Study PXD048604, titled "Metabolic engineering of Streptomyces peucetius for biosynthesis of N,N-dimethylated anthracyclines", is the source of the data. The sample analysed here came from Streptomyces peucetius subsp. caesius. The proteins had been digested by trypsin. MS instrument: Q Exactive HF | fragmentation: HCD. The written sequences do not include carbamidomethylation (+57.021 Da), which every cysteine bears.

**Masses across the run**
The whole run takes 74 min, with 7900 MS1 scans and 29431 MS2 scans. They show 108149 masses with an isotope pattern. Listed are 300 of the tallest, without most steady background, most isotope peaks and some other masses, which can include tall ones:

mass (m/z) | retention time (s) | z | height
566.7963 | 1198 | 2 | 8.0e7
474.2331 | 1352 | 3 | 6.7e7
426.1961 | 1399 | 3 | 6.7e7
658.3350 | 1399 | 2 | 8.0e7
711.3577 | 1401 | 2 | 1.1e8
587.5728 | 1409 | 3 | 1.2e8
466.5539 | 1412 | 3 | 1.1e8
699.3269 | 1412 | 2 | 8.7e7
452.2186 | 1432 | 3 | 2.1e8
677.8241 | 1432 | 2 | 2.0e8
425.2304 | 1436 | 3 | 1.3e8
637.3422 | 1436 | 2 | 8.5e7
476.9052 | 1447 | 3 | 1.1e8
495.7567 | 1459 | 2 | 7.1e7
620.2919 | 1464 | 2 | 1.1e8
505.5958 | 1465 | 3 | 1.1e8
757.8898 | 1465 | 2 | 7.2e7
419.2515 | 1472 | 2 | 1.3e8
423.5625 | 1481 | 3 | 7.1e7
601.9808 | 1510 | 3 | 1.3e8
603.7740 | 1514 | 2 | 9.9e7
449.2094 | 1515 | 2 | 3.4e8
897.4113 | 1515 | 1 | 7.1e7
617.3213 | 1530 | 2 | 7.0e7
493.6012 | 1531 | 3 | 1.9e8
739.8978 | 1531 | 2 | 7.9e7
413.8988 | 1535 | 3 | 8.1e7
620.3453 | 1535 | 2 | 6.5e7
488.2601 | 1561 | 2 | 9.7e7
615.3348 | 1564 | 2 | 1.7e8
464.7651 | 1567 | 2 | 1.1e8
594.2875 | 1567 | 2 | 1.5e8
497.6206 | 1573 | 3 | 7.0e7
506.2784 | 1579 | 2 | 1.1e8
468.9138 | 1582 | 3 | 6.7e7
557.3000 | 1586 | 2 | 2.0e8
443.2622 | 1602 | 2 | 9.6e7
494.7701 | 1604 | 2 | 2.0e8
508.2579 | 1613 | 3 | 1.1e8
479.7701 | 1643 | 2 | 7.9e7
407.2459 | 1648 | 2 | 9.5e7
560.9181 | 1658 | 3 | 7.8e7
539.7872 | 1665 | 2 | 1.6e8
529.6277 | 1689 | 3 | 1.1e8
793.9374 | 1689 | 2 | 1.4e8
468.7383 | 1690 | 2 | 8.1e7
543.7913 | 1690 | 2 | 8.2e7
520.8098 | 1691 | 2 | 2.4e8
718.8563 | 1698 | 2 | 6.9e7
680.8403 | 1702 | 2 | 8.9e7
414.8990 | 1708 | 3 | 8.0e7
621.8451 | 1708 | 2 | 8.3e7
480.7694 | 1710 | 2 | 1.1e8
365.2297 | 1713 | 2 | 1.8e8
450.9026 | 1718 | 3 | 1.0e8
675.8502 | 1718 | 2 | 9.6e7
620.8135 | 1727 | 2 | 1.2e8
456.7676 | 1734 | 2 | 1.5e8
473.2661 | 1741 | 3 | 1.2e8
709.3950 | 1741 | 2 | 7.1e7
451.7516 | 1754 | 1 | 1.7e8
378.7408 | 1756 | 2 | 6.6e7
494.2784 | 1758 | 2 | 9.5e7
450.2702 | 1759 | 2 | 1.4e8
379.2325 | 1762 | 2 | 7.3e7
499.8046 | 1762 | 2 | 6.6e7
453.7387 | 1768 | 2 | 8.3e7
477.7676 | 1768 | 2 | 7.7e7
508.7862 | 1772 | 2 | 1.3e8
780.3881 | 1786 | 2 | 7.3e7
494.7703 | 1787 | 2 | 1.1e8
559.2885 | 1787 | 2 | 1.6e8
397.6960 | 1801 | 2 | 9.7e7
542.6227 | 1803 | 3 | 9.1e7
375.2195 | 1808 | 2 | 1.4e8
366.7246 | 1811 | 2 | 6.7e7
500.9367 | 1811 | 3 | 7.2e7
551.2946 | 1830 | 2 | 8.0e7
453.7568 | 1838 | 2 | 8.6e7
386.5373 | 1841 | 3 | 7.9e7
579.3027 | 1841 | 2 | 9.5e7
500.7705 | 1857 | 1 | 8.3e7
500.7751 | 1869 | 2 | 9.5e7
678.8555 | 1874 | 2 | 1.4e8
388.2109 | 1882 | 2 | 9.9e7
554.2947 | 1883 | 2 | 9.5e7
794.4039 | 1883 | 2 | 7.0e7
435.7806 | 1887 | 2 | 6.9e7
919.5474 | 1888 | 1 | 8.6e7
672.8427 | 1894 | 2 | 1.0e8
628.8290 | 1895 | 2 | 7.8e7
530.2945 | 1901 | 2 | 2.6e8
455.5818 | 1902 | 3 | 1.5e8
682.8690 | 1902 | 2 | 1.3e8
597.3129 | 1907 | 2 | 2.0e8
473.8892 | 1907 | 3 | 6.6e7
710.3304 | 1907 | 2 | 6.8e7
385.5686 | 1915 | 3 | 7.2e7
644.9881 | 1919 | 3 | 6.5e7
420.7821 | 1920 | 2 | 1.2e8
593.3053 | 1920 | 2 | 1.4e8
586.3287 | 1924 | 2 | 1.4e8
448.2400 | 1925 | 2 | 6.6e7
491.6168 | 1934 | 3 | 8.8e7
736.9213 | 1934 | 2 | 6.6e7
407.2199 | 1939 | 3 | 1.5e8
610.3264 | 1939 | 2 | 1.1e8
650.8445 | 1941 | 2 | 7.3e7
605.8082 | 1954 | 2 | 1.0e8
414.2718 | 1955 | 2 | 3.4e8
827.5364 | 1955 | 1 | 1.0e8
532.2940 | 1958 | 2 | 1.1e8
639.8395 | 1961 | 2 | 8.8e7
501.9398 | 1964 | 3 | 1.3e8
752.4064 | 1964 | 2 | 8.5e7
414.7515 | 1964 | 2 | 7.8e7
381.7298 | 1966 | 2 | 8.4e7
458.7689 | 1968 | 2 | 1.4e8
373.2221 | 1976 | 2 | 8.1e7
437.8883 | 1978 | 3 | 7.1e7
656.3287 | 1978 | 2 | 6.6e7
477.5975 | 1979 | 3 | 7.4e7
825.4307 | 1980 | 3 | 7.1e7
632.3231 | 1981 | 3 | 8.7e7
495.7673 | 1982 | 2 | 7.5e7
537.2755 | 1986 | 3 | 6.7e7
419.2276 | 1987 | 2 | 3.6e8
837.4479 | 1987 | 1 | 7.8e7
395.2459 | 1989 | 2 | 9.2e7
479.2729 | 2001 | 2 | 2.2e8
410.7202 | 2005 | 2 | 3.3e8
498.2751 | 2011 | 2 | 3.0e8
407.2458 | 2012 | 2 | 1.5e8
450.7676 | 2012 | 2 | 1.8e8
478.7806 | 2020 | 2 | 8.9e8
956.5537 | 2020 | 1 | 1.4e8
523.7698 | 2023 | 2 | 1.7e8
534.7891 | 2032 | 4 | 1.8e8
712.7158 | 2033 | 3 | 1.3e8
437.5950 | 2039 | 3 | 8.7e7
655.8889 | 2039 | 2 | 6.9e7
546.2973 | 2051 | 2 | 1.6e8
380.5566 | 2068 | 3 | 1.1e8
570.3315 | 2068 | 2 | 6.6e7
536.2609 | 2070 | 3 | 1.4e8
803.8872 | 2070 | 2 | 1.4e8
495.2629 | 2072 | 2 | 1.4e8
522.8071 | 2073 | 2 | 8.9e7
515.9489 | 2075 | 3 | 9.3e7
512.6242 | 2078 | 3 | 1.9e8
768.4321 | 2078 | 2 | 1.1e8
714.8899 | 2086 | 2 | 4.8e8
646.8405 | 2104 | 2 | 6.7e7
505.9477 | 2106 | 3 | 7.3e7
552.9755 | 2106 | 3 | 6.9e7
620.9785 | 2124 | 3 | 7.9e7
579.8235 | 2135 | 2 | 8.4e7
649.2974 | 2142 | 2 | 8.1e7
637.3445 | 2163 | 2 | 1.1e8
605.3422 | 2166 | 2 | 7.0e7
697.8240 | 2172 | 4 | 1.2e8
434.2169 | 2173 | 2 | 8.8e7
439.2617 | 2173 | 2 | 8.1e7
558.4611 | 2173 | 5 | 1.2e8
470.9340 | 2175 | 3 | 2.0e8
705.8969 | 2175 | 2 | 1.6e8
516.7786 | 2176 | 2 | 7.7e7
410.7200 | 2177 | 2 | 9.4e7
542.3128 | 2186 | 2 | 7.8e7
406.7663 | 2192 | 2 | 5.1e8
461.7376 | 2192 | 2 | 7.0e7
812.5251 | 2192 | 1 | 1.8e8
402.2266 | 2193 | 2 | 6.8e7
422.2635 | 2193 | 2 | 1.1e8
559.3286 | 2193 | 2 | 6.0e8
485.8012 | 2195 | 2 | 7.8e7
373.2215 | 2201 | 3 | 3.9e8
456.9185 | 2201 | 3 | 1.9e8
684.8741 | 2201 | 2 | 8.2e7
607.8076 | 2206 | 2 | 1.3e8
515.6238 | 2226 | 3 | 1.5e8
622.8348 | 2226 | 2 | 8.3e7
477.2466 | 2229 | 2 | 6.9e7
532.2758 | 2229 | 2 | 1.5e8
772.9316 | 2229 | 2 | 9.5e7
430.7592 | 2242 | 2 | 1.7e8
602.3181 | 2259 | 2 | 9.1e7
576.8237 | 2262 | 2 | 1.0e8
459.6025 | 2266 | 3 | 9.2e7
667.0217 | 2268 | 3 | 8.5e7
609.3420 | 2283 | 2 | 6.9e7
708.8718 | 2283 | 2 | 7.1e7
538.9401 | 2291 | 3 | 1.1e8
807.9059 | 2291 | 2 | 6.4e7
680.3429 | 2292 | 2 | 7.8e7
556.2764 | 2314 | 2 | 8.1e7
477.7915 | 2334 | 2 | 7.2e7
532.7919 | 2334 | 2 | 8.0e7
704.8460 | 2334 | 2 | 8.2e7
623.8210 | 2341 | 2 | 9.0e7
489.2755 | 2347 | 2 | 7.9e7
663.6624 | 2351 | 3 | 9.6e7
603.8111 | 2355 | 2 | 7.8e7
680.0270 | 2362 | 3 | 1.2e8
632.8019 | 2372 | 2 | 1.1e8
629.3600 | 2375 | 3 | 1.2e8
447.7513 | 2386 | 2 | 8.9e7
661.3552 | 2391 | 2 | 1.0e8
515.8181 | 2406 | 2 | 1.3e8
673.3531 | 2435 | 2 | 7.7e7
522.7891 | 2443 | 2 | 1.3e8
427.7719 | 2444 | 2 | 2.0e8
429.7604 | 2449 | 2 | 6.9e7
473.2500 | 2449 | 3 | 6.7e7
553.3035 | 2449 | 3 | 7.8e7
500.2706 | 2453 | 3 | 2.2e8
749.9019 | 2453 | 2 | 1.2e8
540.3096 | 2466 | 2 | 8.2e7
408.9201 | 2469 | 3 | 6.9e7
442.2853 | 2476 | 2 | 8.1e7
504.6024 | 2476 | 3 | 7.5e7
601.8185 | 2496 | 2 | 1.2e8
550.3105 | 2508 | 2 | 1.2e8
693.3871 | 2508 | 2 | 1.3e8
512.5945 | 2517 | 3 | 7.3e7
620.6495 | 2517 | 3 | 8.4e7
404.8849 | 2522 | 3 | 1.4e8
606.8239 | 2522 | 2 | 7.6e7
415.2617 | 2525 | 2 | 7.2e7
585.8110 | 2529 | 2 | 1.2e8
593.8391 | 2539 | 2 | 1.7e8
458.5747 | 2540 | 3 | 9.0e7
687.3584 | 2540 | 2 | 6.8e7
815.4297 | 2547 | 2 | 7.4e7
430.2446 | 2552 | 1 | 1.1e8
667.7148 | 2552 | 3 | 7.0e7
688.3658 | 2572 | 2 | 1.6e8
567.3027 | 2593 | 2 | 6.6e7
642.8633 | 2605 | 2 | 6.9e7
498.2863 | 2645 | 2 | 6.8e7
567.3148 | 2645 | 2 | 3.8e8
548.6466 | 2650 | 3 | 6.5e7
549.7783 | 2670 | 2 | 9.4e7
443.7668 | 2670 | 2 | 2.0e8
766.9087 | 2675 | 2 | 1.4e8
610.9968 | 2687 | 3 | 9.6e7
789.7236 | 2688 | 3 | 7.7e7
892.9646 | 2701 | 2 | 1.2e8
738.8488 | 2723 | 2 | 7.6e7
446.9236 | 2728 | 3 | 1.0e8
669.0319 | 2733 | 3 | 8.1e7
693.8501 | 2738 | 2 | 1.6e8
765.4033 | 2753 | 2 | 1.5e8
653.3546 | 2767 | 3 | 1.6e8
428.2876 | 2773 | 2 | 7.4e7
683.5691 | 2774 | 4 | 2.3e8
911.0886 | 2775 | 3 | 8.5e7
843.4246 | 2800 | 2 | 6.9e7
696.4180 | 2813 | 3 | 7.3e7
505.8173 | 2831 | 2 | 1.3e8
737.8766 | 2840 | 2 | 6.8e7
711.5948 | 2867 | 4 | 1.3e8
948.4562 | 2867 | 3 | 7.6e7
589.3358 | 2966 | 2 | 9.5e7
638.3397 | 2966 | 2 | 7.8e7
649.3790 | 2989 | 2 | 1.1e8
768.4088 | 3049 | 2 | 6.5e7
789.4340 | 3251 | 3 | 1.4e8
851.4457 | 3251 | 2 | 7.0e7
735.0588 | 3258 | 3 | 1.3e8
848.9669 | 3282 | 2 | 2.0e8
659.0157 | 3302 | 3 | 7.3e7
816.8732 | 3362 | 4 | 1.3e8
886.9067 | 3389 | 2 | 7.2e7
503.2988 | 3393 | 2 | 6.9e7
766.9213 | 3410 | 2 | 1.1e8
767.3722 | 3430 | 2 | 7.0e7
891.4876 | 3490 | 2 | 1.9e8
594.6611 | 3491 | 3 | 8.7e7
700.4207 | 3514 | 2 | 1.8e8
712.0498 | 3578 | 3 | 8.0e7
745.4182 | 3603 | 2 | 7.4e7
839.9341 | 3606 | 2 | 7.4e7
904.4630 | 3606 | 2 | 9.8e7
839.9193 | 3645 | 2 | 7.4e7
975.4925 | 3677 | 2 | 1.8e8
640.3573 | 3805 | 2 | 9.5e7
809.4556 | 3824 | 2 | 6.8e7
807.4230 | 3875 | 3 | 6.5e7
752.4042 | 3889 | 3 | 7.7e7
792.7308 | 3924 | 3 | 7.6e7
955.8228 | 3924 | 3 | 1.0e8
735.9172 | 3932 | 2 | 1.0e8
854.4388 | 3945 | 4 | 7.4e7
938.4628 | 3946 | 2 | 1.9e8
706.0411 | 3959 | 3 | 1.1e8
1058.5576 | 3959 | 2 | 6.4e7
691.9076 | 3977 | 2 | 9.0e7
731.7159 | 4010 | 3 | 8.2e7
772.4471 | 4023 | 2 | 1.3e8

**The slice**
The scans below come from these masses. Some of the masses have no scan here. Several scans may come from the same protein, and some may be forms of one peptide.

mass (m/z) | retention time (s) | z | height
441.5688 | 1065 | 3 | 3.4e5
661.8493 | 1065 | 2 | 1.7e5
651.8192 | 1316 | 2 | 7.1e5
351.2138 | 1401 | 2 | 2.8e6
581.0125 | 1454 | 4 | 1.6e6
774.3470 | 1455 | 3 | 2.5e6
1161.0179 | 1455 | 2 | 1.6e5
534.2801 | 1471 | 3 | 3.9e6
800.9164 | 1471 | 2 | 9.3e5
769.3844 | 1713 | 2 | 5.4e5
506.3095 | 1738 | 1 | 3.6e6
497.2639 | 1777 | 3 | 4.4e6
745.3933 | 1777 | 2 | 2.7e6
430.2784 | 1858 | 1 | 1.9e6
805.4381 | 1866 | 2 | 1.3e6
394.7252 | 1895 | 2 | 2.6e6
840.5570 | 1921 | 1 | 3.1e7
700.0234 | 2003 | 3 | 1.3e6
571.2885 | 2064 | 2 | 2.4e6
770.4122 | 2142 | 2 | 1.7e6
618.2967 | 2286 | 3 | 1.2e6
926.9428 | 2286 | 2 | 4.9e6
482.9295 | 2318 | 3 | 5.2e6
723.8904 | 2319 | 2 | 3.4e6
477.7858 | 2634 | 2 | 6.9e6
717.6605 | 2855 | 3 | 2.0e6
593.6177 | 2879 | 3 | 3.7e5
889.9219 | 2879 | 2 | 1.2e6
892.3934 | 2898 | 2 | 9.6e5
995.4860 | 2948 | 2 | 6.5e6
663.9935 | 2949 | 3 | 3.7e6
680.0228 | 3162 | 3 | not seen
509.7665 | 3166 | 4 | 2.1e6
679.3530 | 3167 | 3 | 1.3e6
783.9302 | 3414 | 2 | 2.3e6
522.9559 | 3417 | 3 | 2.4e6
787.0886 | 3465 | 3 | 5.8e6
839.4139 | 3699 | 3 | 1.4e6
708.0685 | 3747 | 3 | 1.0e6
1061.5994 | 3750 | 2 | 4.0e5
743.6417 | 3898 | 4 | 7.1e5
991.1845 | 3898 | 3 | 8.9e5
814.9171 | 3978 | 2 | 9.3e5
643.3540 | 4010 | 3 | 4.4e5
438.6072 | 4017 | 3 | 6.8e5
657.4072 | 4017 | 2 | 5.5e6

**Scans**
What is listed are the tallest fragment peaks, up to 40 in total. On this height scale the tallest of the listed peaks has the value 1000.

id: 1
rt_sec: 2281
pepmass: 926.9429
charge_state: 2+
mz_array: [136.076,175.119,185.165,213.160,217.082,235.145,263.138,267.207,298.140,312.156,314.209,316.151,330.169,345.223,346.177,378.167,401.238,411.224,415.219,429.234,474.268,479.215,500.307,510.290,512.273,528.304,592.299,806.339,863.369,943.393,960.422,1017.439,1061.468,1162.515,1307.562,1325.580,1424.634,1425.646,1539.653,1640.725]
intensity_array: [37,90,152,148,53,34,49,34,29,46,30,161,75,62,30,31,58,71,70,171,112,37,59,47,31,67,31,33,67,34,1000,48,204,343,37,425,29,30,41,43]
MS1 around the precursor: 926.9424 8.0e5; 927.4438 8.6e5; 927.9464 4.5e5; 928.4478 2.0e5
Potential peptides:
  VLTDVYTTPGGCDEAVR | confident
From: NUDIX hydrolase (OGH68_07670, A0ABY6I303)
Interpreted peaks: 136.076 imm(Y), 175.119 y1, 185.165 a2, 213.160 b2, 217.082 int(TD), 235.145 int(VY-28), 263.138 int(VY), 298.140 int(TDV-18), 314.209 b3, 316.151 int(TDV), 345.223 y3, 378.167 int(DVY), 401.238 a4, 411.224 b4-18, 429.234 b4, 474.268 y4, 479.215 int(TDVY), 500.307 a5, 510.290 b5-18, 528.304 b5, 806.339 y7, 863.369 y8, 943.393 y9-17, 960.422 y9, 1061.468 y10, 1162.515 y11, 1307.562 y12-18, 1325.580 y12, 1640.725 y15

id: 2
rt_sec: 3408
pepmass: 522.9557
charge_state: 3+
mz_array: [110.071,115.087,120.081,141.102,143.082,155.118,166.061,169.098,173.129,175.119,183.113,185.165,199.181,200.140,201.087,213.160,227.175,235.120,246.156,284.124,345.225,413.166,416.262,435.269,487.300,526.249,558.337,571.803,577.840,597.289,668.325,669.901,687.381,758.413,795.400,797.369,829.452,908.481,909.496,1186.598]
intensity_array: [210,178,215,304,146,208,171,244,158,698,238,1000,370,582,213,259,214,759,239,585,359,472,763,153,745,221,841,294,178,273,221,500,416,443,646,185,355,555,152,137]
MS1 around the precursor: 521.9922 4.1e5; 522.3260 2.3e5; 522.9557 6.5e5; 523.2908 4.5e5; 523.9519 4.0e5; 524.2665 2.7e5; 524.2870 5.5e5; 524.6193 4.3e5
Potential peptides:
  LVPADELAAEAAAVAR | confident
Interpreted peaks: 115.087 int(AA-28), 141.102 int(PA-28), 143.082 int(AA), 169.098 int(PA), 175.119 y1, 185.165 a2, 201.087 int(AE), 213.160 b2, 246.156 y2, 284.124 int(PAD), 345.225 y3, 413.166 int(PADE), 416.262 y4, 487.300 y5, 526.249 int(PADEL), 558.337 y6, 597.289 int(PADELA), 687.381 y7, 758.413 y8, 829.452 y9, 1186.598 y12

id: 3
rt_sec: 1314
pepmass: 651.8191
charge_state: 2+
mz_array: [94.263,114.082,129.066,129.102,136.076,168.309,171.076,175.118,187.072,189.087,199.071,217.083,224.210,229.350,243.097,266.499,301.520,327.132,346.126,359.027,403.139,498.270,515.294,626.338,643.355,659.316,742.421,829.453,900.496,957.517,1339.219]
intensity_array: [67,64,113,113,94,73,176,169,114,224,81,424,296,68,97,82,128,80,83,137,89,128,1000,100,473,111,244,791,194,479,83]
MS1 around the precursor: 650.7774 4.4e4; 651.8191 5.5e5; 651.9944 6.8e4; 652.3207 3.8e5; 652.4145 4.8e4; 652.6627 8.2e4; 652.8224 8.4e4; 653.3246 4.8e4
Potential peptides:
  TDEGASVQPGSVR | confident
Interpreted peaks: 129.066 int(GA), 175.118 y1, 187.072 int(EG), 189.087 a2, 199.071 b2-18, 217.083 b2, 346.126 b3, 498.270 y5-17, 515.294 y5, 643.355 y6, 742.421 y7, 829.453 y8, 900.496 y9, 957.517 y10

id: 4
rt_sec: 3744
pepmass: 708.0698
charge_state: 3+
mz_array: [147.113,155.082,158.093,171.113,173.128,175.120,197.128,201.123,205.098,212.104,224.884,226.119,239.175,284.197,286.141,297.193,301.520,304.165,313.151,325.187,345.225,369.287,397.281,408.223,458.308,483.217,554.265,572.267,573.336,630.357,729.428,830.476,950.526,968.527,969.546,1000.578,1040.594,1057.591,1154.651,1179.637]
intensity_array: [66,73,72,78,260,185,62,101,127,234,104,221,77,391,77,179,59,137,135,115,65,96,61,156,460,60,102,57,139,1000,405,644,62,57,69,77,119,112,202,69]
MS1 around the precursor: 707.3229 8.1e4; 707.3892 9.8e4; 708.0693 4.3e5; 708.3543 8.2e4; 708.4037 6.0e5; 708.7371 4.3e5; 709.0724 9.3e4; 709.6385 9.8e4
Potential peptides:
  LGLLPQSSTAPGGITVGDLVAR | confident
Interpreted peaks: 155.082 int(PG), 158.093 y1-17, 171.113 b2, 173.128 int(TV-28), 175.120 y1, 201.123 int(TV), 212.104 int(PGG), 226.119 int(PQ), 284.197 b3, 286.141 int(GDL), 313.151 int(PQS), 325.187 int(PGGI), 345.225 y3, 369.287 a4, 397.281 b4, 458.308 y4, 572.267 int(PQSSTA), 573.336 y5, 630.357 y6, 729.428 y7, 830.476 y8, 950.526 b10-18, 1000.578 y10, 1057.591 y11, 1154.651 y12, 1179.637 b13

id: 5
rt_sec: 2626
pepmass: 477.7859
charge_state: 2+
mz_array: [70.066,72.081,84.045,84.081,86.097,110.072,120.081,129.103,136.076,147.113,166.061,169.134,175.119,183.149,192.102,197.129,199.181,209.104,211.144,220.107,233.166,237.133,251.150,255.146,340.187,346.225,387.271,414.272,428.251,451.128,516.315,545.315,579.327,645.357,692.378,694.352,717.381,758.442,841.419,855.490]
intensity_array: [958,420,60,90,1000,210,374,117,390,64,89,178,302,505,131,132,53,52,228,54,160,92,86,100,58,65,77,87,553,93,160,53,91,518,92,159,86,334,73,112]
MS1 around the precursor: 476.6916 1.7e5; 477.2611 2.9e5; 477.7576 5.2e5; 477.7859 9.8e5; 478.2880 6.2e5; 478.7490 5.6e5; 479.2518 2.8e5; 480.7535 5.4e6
Potential peptides:
  VPLEELVR | confident
From: NUDIX hydrolase (OGH68_07670, A0ABY6I303)
Interpreted peaks: 70.066 imm(P), 72.081 imm(V), 84.045 imm(E-18), 86.097 imm(L/I), 169.134 a2, 175.119 y1, 183.149 int(PL-28), 197.129 b2, 211.144 int(PL), 340.187 int(PLE), 387.271 y3, 428.251 y7^2, 516.315 y4, 645.357 y5, 758.442 y6, 855.490 y7

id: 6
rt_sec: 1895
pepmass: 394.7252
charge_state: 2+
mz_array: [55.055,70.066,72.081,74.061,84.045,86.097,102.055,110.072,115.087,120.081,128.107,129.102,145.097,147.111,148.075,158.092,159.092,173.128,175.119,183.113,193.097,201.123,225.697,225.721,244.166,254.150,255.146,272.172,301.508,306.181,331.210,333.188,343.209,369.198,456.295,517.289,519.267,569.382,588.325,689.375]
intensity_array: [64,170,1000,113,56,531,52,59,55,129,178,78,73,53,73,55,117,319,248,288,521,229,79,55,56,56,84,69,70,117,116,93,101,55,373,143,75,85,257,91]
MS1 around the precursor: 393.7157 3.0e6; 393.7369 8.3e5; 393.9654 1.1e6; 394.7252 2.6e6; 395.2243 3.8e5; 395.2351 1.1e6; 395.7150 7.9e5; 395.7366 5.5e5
Potential peptides:
  VTAWGVR | fairly confident
Interpreted peaks: 72.081 imm(V), 74.061 imm(T), 158.092 y1-17, 159.092 imm(W), 173.128 a2, 175.119 y1, 183.113 b2-18, 201.123 b2, 244.166 a3, 254.150 b3-18, 331.210 y3, 517.289 y4, 588.325 y5, 689.375 y6

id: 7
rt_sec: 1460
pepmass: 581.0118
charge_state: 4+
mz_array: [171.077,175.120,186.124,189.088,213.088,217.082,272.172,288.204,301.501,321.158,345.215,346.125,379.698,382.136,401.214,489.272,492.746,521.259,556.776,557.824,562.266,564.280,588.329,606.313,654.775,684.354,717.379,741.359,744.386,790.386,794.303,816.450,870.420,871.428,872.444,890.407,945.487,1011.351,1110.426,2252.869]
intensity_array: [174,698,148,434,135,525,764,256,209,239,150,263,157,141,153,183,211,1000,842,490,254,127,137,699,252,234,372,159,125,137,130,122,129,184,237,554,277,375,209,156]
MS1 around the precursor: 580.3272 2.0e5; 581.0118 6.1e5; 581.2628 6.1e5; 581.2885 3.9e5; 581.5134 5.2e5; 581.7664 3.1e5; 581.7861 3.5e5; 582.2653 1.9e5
Potential peptides:
  EDHPDEACGVVAGPEGSGRPER | confident
From: M67 family metallopeptidase (OGH68_13205, A0ABY6I5S4)
Interpreted peaks: 175.120 y1, 213.088 int(PD), 217.082 a2, 379.698 y7^2, 382.136 b3, 401.214 y3, 492.746 y9^2, 521.259 y10^2, 556.776 y11^2, 606.313 y12^2, 684.354 y14^2, 741.359 y7-17, 794.303 b7, 870.420 y8-17, 1011.351 b9, 1110.426 b10

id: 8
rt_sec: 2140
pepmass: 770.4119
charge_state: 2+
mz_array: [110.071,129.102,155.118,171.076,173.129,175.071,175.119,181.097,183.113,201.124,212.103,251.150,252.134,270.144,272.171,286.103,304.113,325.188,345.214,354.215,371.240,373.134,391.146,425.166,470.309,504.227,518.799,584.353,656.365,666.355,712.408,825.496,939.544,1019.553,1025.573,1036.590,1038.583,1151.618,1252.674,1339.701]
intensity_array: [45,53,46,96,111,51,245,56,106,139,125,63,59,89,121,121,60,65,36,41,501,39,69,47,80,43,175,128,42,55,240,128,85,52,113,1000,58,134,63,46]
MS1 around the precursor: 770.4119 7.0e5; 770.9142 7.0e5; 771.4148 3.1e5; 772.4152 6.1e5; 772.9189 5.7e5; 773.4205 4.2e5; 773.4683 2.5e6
Potential peptides:
  LSSTDPNLQNVPVR | confident
From: DNA polymerase I (polA, A0ABY6I3S5)
Interpreted peaks: 173.129 a2, 175.071 int(SS), 175.119 y1, 183.113 b2-18, 201.124 b2, 212.103 int(PN), 270.144 b3-18, 286.103 int(STD-18), 304.113 int(STD), 325.188 int(PNL), 354.215 y3-17, 371.240 y3, 391.146 int(SSTD), 470.309 y4, 504.227 b5, 518.799 y9^2, 584.353 y5, 666.355 int(PNLQNV), 712.408 y6, 825.496 y7, 939.544 y8, 1036.590 y9, 1151.618 y10, 1252.674 y11, 1339.701 y12

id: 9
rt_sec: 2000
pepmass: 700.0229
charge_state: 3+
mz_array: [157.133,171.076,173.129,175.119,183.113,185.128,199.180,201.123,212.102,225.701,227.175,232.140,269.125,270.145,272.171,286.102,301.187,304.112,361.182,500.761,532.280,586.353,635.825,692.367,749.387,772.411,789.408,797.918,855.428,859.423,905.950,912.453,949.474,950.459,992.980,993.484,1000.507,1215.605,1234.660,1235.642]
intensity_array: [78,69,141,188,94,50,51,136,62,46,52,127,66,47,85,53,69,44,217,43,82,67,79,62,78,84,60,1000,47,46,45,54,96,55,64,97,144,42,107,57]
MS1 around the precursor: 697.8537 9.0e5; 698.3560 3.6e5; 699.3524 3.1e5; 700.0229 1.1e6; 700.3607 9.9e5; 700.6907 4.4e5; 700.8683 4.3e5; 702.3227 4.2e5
Against scan 8, the neutral mass is about 558.24 Da heavier. Shared peaks include that scan's b2 and y1. Shifted by that mass, divided by the ion's charge: scan 8's y9^2 to 797.918 (y14^2 here).
Potential peptides:
  LSSTDPNLQNVPVRTDEGR | confident
From: DNA polymerase I (polA, A0ABY6I3S5)
Interpreted peaks: 173.129 a2, 175.119 y1, 183.113 b2-18, 201.123 b2, 212.102 int(PN), 232.140 y2, 270.145 b3-18, 286.102 int(STD-18), 304.112 int(STD), 361.182 y3, 635.825 y11^2, 692.367 y12^2, 749.387 y13^2, 789.408 y14-17^2, 797.918 y14^2, 855.428 y15^2, 905.950 y16^2, 912.453 y8-17, 949.474 y17^2, 992.980 y18^2, 993.484 y18^2 13C

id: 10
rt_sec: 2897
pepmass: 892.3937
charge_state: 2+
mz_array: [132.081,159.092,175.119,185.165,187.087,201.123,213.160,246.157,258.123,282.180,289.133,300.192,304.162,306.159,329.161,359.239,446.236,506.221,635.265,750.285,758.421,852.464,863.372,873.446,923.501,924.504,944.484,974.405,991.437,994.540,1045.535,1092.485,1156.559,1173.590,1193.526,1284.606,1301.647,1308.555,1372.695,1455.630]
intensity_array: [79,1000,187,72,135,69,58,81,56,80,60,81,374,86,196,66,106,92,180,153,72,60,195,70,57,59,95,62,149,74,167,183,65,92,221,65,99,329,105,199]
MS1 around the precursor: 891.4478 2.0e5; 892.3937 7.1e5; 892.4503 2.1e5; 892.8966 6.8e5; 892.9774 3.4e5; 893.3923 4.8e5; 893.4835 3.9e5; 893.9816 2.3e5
Potential peptides:
  AAWFDTTQLDESDER | confident
From: DNA polymerase I (polA, A0ABY6I3S5)
Interpreted peaks: 159.092 imm(W), 175.119 y1, 258.123 int(AW), 304.162 y2, 329.161 b3, 506.221 y4, 635.265 y5, 750.285 y6, 863.372 y7, 974.405 y8-17, 991.437 y8, 1092.485 y9, 1193.526 y10, 1308.555 y11, 1455.630 y12
Likely co-fragmented peptide: VLSLAQQTADQAIAEAR, charge 2, m/z 892.98; its peaks: 213.160 b2, 246.157 y2, 300.192 b3, 446.236 y4, 758.421 y7, 873.446 y8, 944.484 y9, 1045.535 y10, 1173.590 y11, 1301.647 y12

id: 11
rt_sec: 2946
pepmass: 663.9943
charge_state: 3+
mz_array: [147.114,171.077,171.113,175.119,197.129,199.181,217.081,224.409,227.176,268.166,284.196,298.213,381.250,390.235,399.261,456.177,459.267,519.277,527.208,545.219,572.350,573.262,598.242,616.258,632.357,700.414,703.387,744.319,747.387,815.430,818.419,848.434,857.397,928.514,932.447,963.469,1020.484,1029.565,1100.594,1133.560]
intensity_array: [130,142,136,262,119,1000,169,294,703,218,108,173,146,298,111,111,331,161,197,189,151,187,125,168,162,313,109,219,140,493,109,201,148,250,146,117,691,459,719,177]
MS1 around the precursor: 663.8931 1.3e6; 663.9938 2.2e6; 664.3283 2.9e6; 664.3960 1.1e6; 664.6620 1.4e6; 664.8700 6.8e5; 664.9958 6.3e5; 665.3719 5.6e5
Potential peptides:
  TDGEAAAQLLGDTDLETAAK | confident
Interpreted peaks: 147.114 y1, 217.081 b2, 284.196 int(LLG), 390.235 y4, 456.177 b5-18, 519.277 y5, 527.208 b6-18, 545.219 b6, 598.242 b7-18, 616.258 b7, 632.357 y6, 744.319 b8, 747.387 y7, 848.434 y8, 857.397 b9, 963.469 y9, 1020.484 y10, 1133.560 y11

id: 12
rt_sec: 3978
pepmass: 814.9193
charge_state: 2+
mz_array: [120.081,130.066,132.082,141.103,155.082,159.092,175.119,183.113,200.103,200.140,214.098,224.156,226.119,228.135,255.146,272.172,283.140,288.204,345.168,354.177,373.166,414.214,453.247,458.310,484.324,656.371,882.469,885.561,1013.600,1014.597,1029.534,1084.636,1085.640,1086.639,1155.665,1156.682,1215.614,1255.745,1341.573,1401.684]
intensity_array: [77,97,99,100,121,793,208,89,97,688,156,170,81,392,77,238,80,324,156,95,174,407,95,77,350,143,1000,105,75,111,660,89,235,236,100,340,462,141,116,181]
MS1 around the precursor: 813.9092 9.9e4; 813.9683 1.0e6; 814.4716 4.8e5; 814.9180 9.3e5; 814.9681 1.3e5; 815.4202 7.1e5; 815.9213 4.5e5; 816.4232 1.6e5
Potential peptides:
  NIWWFPEGDLVPR | confident
Interpreted peaks: 120.081 imm(F), 159.092 imm(W), 175.119 y1, 200.140 a2, 228.135 b2, 255.146 y2-17, 272.172 y2, 345.168 int(WW-28), 373.166 int(WW), 414.214 b3, 484.324 y4, 656.371 y6, 882.469 y8, 1029.534 y9, 1215.614 y10, 1401.684 y11

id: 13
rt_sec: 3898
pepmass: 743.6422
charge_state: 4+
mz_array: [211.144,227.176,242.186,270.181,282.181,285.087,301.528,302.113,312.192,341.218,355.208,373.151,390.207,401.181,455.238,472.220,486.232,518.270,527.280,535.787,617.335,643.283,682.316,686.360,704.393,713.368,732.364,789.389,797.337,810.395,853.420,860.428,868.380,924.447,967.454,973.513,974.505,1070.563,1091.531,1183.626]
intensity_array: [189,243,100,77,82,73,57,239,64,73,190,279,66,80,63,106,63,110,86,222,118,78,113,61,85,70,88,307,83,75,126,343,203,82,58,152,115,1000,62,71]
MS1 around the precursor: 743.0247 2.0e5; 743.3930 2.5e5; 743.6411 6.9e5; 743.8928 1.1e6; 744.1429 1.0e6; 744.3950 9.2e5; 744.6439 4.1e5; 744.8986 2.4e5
Potential peptides:
  LLYDKAPLTCAAVWDALPLAGDVYHAK | fairly confident
Interpreted peaks: 211.144 int(PL), 227.176 b2, 282.181 int(APL), 302.113 int(WD), 312.192 int(PLT), 355.208 y3, 373.151 int(WDA), 401.181 int(VWD), 472.220 int(PLTC), 486.232 int(WDAL), 518.270 y4, 527.280 y10-17^2, 535.787 y10^2, 617.335 y5, 704.393 b6, 732.364 y6, 789.389 y7, 860.428 y8, 973.513 y9, 1070.563 y10, 1183.626 y11

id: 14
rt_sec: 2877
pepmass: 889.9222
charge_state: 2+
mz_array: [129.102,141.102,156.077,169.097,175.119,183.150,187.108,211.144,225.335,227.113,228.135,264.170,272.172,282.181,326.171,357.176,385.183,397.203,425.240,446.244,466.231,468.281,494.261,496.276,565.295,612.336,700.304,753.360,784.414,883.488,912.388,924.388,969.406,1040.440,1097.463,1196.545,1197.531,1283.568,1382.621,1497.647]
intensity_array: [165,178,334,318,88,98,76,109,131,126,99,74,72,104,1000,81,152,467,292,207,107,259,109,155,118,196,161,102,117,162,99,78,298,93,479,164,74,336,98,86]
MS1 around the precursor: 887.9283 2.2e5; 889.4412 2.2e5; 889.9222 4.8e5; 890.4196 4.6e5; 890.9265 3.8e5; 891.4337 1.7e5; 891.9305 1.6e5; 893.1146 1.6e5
Potential peptides:
  APLDVSVGAGPDWESAAH | confident
From: DNA polymerase I (polA, A0ABY6I3S5)
Interpreted peaks: 141.102 a2, 156.077 y1, 169.097 b2, 183.150 int(PL-28), 187.108 int(VS), 211.144 int(PL), 227.113 y2, 228.135 int(VGA), 264.170 b3-18, 282.181 b3, 326.171 int(PLD), 385.183 y4, 425.240 int(PLDV), 468.281 a5, 496.276 b5, 565.295 b6-18, 700.304 y6, 912.388 y8, 969.406 y9, 1040.440 y10, 1097.463 y11, 1283.568 y13, 1382.621 y14, 1497.647 y15

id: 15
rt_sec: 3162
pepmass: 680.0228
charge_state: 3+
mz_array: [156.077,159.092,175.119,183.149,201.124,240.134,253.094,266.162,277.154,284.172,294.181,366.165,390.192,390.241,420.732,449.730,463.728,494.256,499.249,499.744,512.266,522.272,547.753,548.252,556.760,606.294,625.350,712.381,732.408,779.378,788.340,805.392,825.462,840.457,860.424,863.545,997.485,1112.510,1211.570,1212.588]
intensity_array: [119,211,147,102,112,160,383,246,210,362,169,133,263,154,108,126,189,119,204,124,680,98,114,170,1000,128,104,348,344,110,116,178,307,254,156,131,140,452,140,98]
Potential peptides:
  DHLRQEFADVLSLPMHK picked at isotope +2 | confident
Interpreted peaks: 201.124 int(LS), 253.094 b2, 266.162 y2-18, 284.172 y2, 390.192 b6^2, 463.728 b7^2, 494.256 y4-18, 499.249 b8^2, 512.266 y4, 547.753 b9-18^2, 548.252 b9-17^2, 556.760 b9^2, 606.294 b10^2, 625.350 y5, 712.381 y6, 779.378 b6, 825.462 y7, 997.485 b8, 1112.510 b9, 1211.570 b10

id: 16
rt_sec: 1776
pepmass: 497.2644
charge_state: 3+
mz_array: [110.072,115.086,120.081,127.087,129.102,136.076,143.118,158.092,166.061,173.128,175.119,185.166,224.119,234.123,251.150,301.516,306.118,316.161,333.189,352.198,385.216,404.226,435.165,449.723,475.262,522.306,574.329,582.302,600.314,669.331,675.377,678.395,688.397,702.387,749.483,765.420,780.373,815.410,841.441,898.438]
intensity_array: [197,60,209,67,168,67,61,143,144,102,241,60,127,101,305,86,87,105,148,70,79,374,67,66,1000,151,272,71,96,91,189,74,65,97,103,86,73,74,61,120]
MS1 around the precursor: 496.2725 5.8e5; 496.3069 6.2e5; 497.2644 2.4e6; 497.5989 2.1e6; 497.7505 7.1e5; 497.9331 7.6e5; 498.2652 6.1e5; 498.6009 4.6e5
Potential peptides:
  IHTTFSQTVAATGR | confident
From: DNA polymerase I (polA, A0ABY6I3S5)
Interpreted peaks: 110.072 imm(H), 120.081 imm(F), 158.092 y1-17, 175.119 y1, 251.150 b2, 316.161 y3-17, 333.189 y3, 352.198 b3, 404.226 y4, 449.723 b8-18^2, 475.262 y5, 574.329 y6, 582.302 b5-18, 600.314 b5, 669.331 b6-18, 675.377 y7, 815.410 b7, 898.438 b8-18

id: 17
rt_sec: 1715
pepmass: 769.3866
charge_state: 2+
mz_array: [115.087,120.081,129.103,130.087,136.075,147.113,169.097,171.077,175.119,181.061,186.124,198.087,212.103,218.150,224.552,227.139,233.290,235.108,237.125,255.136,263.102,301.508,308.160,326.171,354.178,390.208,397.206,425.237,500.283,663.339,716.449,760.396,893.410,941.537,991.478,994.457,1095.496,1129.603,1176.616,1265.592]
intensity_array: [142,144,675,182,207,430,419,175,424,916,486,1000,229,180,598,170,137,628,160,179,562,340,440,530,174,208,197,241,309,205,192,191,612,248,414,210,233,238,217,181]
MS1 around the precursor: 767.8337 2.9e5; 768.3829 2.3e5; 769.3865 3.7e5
Potential peptides: no reliable match

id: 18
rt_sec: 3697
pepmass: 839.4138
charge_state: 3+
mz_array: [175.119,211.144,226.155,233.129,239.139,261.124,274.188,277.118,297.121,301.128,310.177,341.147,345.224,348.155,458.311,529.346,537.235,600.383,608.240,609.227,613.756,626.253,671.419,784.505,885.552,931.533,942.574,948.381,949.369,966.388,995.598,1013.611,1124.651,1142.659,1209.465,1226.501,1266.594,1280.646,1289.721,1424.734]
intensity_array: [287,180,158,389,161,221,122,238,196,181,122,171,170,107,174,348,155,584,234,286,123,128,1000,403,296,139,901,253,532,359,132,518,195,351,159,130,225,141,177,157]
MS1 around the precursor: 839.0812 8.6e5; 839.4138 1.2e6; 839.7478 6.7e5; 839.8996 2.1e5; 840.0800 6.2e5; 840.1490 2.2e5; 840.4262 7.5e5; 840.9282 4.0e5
Potential peptides:
  QSASHDPAGDPYFEAGTLAAALAVR picked at isotope +1 | confident
Interpreted peaks: 175.119 y1, 233.129 int(PY-28), 261.124 int(PY), 274.188 y2, 277.118 int(FE), 341.147 int(DPAG), 345.224 y3, 348.155 int(FEA), 458.311 y4, 529.346 y5, 537.235 int(PYFE), 600.383 y6, 608.240 b6-18, 609.227 b6-17, 613.756 b12^2, 626.253 b6, 671.419 y7, 784.505 y8, 885.552 y9, 942.574 y10, 948.381 b10-18, 949.369 b10-17, 966.388 b10, 995.598 y11-18, 1013.611 y11, 1124.651 y12-18, 1142.659 y12, 1226.501 b12, 1289.721 y13

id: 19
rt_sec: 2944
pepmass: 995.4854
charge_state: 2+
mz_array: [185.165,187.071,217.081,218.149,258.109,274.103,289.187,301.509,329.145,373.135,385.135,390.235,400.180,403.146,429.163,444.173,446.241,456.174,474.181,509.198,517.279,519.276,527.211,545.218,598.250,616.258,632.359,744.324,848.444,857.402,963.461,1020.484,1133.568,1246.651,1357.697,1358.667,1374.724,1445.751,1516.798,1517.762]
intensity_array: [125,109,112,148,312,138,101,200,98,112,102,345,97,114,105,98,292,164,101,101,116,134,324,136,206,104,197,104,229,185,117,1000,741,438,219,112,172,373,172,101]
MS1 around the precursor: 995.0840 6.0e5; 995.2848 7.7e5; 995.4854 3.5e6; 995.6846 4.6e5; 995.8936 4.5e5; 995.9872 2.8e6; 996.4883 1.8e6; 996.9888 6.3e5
The same neutral mass as scan 11, in a different charge state and at about the same time. The peaks in common include scan 11's b9, y4, y5, y6, y8, y9, y10 and y11.
Potential peptides:
  TDGEAAAQLLGDTDLETAAK | confident
Interpreted peaks: 187.071 int(GE), 217.081 b2, 218.149 y2, 258.109 int(GEA), 274.103 b3, 289.187 y3, 329.145 int(GEAA), 373.135 int(DGEA), 385.135 b4-18, 390.235 y4, 403.146 b4, 456.174 b5-18, 474.181 b5, 519.276 y5, 527.211 b6-18, 545.218 b6, 598.250 b7-18, 616.258 b7, 632.359 y6, 744.324 b8, 848.444 y8, 857.402 b9, 963.461 y9, 1020.484 y10, 1133.568 y11, 1246.651 y12, 1357.697 y13-17, 1374.724 y13, 1445.751 y14, 1516.798 y15

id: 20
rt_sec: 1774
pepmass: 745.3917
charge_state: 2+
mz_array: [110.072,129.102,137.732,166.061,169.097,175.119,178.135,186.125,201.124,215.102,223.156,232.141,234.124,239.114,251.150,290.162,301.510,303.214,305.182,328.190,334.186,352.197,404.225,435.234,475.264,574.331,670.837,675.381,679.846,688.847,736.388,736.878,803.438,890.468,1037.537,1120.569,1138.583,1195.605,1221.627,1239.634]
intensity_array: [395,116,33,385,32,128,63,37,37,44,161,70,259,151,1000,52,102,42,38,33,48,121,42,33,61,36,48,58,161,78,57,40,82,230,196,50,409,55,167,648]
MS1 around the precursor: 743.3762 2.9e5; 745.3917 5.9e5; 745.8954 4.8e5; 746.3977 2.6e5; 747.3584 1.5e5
Same neutral mass as scan 16, at another charge and at about the same time. The peaks in common include that scan's b2, b3, y1, y4, y5, y6 and y7.
Potential peptides:
  IHTTFSQTVAATGR | confident
From: DNA polymerase I (polA, A0ABY6I3S5)
Interpreted peaks: 110.072 imm(H), 175.119 y1, 201.124 int(TV), 223.156 a2, 232.141 y2, 239.114 int(HT), 251.150 b2, 334.186 b3-18, 352.197 b3, 404.225 y4, 435.234 b4-18, 475.264 y5, 574.331 y6, 675.381 y7, 679.846 y13-18^2, 688.847 y13^2, 736.388 p-18^2, 736.878 p-17^2, 803.438 y8, 890.468 y9, 1037.537 y10, 1120.569 y11-18, 1138.583 y11, 1221.627 y12-18, 1239.634 y12

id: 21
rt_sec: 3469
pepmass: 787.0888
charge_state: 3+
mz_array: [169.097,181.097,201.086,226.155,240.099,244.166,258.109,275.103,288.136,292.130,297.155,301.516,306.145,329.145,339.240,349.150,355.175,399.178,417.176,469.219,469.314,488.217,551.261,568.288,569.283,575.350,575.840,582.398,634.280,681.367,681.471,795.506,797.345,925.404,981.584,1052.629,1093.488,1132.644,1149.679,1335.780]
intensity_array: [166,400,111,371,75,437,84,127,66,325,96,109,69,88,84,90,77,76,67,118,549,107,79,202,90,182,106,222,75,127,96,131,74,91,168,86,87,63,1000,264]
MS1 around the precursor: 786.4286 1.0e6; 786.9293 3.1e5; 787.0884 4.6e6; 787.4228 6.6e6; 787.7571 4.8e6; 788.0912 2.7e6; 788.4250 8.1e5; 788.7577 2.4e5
Potential peptides:
  YQGTFAEQVSVPAWNVLPKPK | confident
Interpreted peaks: 169.097 int(PA), 201.086 int(AE), 226.155 y2-18, 240.099 int(EQ-18), 244.166 y2, 258.109 int(EQ), 275.103 b2-17, 288.136 int(GTF-18), 292.130 b2, 306.145 int(GTF), 329.145 int(AEQ), 339.240 int(LPK), 349.150 b3, 355.175 int(PAW), 469.219 int(PAWN), 469.314 y4, 568.288 int(PAWNV), 582.398 y5, 681.471 y6, 795.506 y7, 797.345 b7, 925.404 b8, 981.584 y8, 1052.629 y9, 1093.488 b10-18, 1132.644 y10-17, 1149.679 y10, 1335.780 y12

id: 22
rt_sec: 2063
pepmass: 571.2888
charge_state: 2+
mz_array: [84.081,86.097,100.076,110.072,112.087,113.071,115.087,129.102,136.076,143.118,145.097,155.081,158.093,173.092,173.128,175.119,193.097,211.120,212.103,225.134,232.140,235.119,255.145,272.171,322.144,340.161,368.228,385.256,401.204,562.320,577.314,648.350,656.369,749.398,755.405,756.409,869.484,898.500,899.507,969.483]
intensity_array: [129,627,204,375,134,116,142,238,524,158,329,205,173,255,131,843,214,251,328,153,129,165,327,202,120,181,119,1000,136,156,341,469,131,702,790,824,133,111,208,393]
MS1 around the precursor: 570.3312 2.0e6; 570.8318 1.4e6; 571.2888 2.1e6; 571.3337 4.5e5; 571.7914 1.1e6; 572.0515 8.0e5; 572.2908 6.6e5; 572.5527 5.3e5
Potential peptides:
  ATGYTATMLGR | confident
From: DNA polymerase I (polA, A0ABY6I3S5)
Interpreted peaks: 86.097 imm(L/I), 112.087 imm(R-17), 136.076 imm(Y), 145.097 a2, 155.081 b2-18, 158.093 y1-17, 173.092 b2, 175.119 y1, 212.103 b3-18, 232.140 y2, 577.314 y5, 648.350 y6, 749.398 y7, 969.483 y9

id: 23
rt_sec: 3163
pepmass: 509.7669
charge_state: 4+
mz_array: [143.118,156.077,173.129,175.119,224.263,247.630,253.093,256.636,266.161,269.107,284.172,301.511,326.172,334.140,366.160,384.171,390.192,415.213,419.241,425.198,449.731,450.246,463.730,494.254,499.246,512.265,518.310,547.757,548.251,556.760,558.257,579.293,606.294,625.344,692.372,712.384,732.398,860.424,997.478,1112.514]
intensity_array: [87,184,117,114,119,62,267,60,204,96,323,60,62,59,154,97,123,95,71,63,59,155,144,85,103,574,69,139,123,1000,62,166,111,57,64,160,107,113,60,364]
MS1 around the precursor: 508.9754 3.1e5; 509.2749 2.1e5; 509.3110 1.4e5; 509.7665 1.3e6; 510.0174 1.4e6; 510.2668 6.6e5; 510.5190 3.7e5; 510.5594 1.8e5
Potential peptides:
  DHLRQEFADVLSLPMHK | confident
Interpreted peaks: 253.093 b2, 256.636 y4^2, 266.161 y2-18, 269.107 int(MH), 284.172 y2, 334.140 int(FAD), 366.160 int(PMH), 390.192 b6^2, 415.213 y3, 463.730 b7^2, 494.254 y4-18, 499.246 b8^2, 512.265 y4, 547.757 b9-18^2, 548.251 b9-17^2, 556.760 b9^2, 606.294 b10^2, 625.344 y5, 712.384 y6, 997.478 b8, 1112.514 b9

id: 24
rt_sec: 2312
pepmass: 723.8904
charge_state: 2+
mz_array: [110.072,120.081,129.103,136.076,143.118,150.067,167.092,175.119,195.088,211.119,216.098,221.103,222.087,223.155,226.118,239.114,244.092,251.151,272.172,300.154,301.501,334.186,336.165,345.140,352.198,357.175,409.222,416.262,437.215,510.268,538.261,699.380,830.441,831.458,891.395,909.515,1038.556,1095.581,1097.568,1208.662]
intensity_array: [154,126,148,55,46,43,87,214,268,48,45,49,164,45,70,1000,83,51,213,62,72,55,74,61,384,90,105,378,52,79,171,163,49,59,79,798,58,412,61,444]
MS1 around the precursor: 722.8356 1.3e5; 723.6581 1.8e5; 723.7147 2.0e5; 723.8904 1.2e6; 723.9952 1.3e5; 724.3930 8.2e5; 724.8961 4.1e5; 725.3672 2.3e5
Potential peptides:
  THLGEPLPADLGAR | confident
Interpreted peaks: 110.072 imm(H), 175.119 y1, 211.119 a2, 221.103 b2-18, 223.155 int(HL-28), 239.114 b2, 251.151 int(HL), 300.154 int(LGE), 334.186 b3-18, 352.198 b3, 357.175 int(ADLG), 409.222 b4, 416.262 y4, 437.215 int(HLGE), 510.268 a5, 538.261 b5, 699.380 y7, 909.515 y9, 1038.556 y10, 1095.581 y11, 1208.662 y12

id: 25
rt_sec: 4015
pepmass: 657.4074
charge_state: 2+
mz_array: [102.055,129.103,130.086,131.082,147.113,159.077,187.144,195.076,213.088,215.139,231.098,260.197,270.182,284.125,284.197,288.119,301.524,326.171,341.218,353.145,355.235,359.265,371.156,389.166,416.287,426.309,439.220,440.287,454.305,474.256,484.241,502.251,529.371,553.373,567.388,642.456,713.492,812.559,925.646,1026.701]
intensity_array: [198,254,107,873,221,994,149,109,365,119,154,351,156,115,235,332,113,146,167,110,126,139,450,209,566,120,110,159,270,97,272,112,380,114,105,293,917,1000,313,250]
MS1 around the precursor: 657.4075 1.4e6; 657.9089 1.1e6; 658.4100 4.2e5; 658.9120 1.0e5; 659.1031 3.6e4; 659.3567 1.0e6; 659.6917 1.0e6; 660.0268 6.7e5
Potential peptides:
  SAETLVALLGVLK | confident
Interpreted peaks: 102.055 imm(E), 129.103 y1-18, 130.086 y1-17, 131.082 a2, 147.113 y1, 159.077 b2, 187.144 int(TL-28), 213.088 int(ET-18), 215.139 int(TL), 231.098 int(ET), 260.197 y2, 270.182 int(LGV), 284.197 int(LVA), 288.119 b3, 355.235 int(ALLG), 359.265 y3, 371.156 b4-18, 389.166 b4, 416.287 y4, 474.256 a5, 484.241 b5-18, 502.251 b5, 529.371 y5, 642.456 y6, 713.492 y7, 812.559 y8, 925.646 y9, 1026.701 y10

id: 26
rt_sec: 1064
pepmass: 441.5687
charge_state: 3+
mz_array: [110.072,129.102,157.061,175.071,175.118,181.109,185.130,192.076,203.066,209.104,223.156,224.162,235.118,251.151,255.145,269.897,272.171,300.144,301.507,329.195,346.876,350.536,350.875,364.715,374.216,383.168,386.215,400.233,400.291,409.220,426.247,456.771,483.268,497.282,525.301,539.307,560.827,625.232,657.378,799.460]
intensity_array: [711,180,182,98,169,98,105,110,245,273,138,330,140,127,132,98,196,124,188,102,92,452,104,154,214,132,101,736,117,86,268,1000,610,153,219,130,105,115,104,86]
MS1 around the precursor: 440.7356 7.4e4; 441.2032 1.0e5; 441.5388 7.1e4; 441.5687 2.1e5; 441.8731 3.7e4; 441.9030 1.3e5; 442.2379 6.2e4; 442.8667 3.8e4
Potential peptides:
  SDAHLAATGARPR | confident
Interpreted peaks: 110.072 imm(H), 175.071 a2, 175.118 y1, 181.109 int(AH-28), 185.130 int(LA), 203.066 b2, 209.104 int(AH), 223.156 int(HL-28), 251.151 int(HL), 255.145 y2-17, 272.171 y2, 329.195 y6^2, 350.536 y10^3, 364.715 y7^2, 374.216 y11^3, 386.215 int(TGAR), 400.233 y8^2, 456.771 y9^2, 525.301 y10^2, 539.307 y5-17, 560.827 y11^2, 657.378 y6, 799.460 y8

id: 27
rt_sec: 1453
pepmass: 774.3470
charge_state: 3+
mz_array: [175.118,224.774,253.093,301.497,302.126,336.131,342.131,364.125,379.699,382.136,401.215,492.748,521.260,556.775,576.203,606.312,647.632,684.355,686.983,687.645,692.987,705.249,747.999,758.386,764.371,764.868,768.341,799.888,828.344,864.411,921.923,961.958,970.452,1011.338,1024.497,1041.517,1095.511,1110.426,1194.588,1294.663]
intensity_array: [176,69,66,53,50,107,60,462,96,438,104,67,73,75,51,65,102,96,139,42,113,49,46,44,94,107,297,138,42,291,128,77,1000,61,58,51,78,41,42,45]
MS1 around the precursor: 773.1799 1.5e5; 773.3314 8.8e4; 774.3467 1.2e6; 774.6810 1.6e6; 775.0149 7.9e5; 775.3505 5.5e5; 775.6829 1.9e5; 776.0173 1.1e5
The same neutral mass as scan 7, at another charge and at about the same time. Shared peaks include that scan's y1, y3, y7^2, y9^2, y10^2, y11^2, y12^2 and y14^2.
Potential peptides:
  EDHPDEACGVVAGPEGSGRPER | confident
From: M67 family metallopeptidase (OGH68_13205, A0ABY6I5S4)
Interpreted peaks: 175.118 y1, 253.093 int(DH), 342.131 int(PDE), 364.125 b3-18, 379.699 y7^2, 382.136 b3, 401.215 y3, 492.748 y9^2, 521.260 y10^2, 556.775 y11^2, 576.203 b5-18, 606.312 y12^2, 684.355 y14^2, 692.987 y20^3, 705.249 b6-18, 758.386 y7, 764.371 y15^2, 764.868 y15^2 13C, 768.341 p-18^3, 799.888 y16^2, 864.411 y17^2, 921.923 y18^2, 970.452 y19^2, 1011.338 b9, 1041.517 y10, 1095.511 y11-17, 1110.426 b10, 1194.588 y12-17

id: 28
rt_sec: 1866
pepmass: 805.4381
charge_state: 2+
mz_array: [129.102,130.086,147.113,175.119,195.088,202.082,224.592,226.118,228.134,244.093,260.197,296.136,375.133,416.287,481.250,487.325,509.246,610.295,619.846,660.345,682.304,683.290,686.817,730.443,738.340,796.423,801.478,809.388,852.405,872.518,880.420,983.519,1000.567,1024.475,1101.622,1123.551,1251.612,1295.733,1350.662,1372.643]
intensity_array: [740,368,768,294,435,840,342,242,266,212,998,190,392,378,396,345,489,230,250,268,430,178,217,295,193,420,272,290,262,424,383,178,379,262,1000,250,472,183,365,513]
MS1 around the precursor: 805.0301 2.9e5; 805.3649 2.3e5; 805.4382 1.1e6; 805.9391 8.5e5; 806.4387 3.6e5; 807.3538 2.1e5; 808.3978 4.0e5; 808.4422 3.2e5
Potential peptides:
  SNIGHTQAASGVAGVIK | confident
Interpreted peaks: 129.102 y1-18, 130.086 y1-17, 147.113 y1, 195.088 int(GH), 202.082 b2, 228.134 int(NI), 260.197 y2, 296.136 int(GHT), 416.287 y4, 481.250 a5, 487.325 y5, 509.246 b5, 610.295 b6, 619.846 y13^2, 730.443 y8, 738.340 b7, 796.423 p-18^2, 801.478 y9, 809.388 b8, 872.518 y10, 880.420 b9, 1000.567 y11, 1024.475 b11, 1101.622 y12, 1123.551 b12, 1251.612 b14, 1350.662 b15

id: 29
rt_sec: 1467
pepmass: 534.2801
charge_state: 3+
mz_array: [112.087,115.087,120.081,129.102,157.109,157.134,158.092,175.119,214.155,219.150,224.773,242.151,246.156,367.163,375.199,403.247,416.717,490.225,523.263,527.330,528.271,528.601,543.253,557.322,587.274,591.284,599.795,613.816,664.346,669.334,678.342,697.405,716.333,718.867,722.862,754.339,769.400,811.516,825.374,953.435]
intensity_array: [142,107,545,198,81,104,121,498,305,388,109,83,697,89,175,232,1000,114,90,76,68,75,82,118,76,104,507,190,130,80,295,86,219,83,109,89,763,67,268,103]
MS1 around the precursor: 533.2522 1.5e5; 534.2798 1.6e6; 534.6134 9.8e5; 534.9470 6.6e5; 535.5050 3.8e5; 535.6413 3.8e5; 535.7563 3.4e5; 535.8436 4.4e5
Potential peptides:
  FVRPGPDVSRDEAR | confident
Interpreted peaks: 112.087 imm(R-17), 120.081 imm(F), 157.109 y1-18, 158.092 y1-17, 175.119 y1, 219.150 a2, 246.156 y2, 367.163 int(PGPD), 375.199 y3, 403.247 b3, 416.717 y7^2, 490.225 y4, 528.271 p-18^3, 528.601 p-17^3, 557.322 b5, 591.284 y11-17^2, 599.795 y11^2, 613.816 b11^2, 669.334 b12-18^2, 678.342 b12^2, 716.333 y6-17, 718.867 y13-17^2, 769.400 b7

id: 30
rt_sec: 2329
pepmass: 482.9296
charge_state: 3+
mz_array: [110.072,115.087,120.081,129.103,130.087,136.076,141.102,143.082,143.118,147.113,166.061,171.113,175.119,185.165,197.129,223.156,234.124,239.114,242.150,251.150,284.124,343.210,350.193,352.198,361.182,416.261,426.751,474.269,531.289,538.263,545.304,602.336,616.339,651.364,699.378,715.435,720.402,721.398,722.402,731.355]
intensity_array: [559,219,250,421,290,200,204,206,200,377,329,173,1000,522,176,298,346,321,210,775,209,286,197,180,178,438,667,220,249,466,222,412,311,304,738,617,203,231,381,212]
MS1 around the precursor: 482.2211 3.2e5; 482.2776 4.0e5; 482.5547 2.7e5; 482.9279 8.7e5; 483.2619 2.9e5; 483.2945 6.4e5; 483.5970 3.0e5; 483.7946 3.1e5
Same neutral mass as scan 24, in a different charge state and at about the same time. The peaks in common include scan 24's b2, b3, b5, y1, y4 and y7.
Potential peptides:
  THLGEPLPADLGAR | confident
Interpreted peaks: 110.072 imm(H), 175.119 y1, 239.114 b2, 242.150 int(LGA), 284.124 int(GEP), 350.193 y7^2, 352.198 b3, 416.261 y4, 531.289 y5, 538.263 b5, 699.378 y7

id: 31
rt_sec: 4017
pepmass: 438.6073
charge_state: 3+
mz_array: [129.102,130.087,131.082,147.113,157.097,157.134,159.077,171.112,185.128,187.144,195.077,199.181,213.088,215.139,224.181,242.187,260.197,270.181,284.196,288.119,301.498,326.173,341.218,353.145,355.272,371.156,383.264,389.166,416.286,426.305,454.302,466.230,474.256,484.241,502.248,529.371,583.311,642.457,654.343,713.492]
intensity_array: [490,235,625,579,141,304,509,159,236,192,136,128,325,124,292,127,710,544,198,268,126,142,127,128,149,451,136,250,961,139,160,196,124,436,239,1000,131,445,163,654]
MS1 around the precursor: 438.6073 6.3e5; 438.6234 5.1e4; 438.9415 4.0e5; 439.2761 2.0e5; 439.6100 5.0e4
Same neutral mass as scan 25, in a different charge state and at about the same time. Shared peaks include that scan's b4, b5, y1, y2, y4, y5, y6 and y7.
Potential peptides:
  SAETLVALLGVLK | confident
Interpreted peaks: 129.102 y1-18, 130.087 y1-17, 131.082 a2, 147.113 y1, 157.097 int(GV), 157.134 int(AL-28), 159.077 b2, 171.112 int(VA), 185.128 int(AL), 187.144 int(TL-28), 215.139 int(TL), 242.187 y2-18, 260.197 y2, 270.181 int(LGV), 284.196 int(LVA), 288.119 b3, 371.156 b4-18, 383.264 int(LLGV), 389.166 b4, 416.286 y4, 474.256 a5, 484.241 b5-18, 502.248 b5, 529.371 y5, 583.311 b6-18, 642.457 y6, 654.343 b7-18, 713.492 y7

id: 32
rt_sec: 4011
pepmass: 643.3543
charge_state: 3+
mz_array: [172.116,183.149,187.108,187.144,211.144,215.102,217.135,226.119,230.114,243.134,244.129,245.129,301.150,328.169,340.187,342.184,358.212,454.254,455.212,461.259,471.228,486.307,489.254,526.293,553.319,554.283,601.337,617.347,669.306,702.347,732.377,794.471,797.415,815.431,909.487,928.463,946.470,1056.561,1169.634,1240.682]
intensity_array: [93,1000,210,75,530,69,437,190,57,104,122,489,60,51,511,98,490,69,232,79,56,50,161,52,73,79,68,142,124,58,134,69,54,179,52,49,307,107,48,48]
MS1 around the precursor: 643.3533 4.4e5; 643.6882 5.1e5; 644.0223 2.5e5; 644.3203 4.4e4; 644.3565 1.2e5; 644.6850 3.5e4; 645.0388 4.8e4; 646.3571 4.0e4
Potential peptides:
  MLTITQALFDQIVAHAR | confident
From: M67 family metallopeptidase (OGH68_13205, A0ABY6I5S4)
Interpreted peaks: 217.135 a2, 245.129 b2, 301.150 int(TQA), 328.169 b3-18, 454.254 y4, 553.319 y5, 794.471 y7, 909.487 y8, 1056.561 y9, 1169.634 y10, 1240.682 y11

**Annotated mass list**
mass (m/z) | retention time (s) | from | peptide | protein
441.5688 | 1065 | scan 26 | SDAHLAATGARPR | -
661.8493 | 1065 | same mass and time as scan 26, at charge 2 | SDAHLAATGARPR | -
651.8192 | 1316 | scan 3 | TDEGASVQPGSVR | -
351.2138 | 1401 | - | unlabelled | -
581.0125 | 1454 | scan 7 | EDHPDEACGVVAGPEGSGRPER | M67 family metallopeptidase (A0ABY6I5S4)
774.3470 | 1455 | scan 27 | EDHPDEACGVVAGPEGSGRPER | M67 family metallopeptidase (A0ABY6I5S4)
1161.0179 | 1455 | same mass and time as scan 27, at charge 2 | EDHPDEACGVVAGPEGSGRPER | M67 family metallopeptidase (A0ABY6I5S4)
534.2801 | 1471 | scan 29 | FVRPGPDVSRDEAR | -
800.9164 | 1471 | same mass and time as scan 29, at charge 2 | FVRPGPDVSRDEAR | -
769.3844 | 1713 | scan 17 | unlabelled | -
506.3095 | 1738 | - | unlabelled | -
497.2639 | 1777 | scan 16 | IHTTFSQTVAATGR | polA
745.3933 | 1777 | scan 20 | IHTTFSQTVAATGR | polA
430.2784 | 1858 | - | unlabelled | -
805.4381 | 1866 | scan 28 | SNIGHTQAASGVAGVIK | -
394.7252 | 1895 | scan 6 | VTAWGVR | -
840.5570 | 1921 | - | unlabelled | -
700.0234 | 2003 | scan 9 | LSSTDPNLQNVPVRTDEGR | polA
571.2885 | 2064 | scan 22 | ATGYTATMLGR | polA
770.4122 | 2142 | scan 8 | LSSTDPNLQNVPVR | polA
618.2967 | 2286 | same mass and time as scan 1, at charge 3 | VLTDVYTTPGGCDEAVR | NUDIX hydrolase (A0ABY6I303)
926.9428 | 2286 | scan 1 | VLTDVYTTPGGCDEAVR | NUDIX hydrolase (A0ABY6I303)
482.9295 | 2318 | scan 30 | THLGEPLPADLGAR | -
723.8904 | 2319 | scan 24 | THLGEPLPADLGAR | -
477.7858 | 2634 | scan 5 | VPLEELVR | NUDIX hydrolase (A0ABY6I303)
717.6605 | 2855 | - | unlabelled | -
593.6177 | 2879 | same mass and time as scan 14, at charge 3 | APLDVSVGAGPDWESAAH | polA
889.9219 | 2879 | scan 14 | APLDVSVGAGPDWESAAH | polA
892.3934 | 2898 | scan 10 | AAWFDTTQLDESDER | polA
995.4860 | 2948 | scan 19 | TDGEAAAQLLGDTDLETAAK | -
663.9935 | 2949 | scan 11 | TDGEAAAQLLGDTDLETAAK | -
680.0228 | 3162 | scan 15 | DHLRQEFADVLSLPMHK picked at isotope +2 | -
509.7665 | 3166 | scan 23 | DHLRQEFADVLSLPMHK | -
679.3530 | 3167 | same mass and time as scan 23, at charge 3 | DHLRQEFADVLSLPMHK | -
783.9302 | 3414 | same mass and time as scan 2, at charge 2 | LVPADELAAEAAAVAR | -
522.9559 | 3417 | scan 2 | LVPADELAAEAAAVAR | -
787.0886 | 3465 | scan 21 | YQGTFAEQVSVPAWNVLPKPK | -
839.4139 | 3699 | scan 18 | QSASHDPAGDPYFEAGTLAAALAVR picked at isotope +1 | -
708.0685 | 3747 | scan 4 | LGLLPQSSTAPGGITVGDLVAR | -
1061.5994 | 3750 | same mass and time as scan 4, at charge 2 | LGLLPQSSTAPGGITVGDLVAR | -
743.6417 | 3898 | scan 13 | LLYDKAPLTCAAVWDALPLAGDVYHAK | -
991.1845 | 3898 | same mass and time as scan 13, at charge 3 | LLYDKAPLTCAAVWDALPLAGDVYHAK | -
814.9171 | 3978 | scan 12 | NIWWFPEGDLVPR | -
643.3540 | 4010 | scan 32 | MLTITQALFDQIVAHAR | M67 family metallopeptidase (A0ABY6I5S4)
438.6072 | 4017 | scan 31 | SAETLVALLGVLK | -
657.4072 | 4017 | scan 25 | SAETLVALLGVLK | -

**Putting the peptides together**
- Scans 1 and 5: 2 peptides of NUDIX hydrolase (OGH68_07670, A0ABY6I303). These scans cover residues 111-127 and 156-163 of its 208 residues.
- Scans 7, 27 and 32: 2 peptides of M67 family metallopeptidase (OGH68_13205, A0ABY6I5S4). These scans cover residues 1-39 of its 140 residues.
- Scans 8, 9, 10, 14, 16, 20 and 22: 6 peptides of DNA polymerase I (polA, A0ABY6I3S5). These scans cover residues 369-383, 627-659, 784-794 and 885-902 of its 902 residues.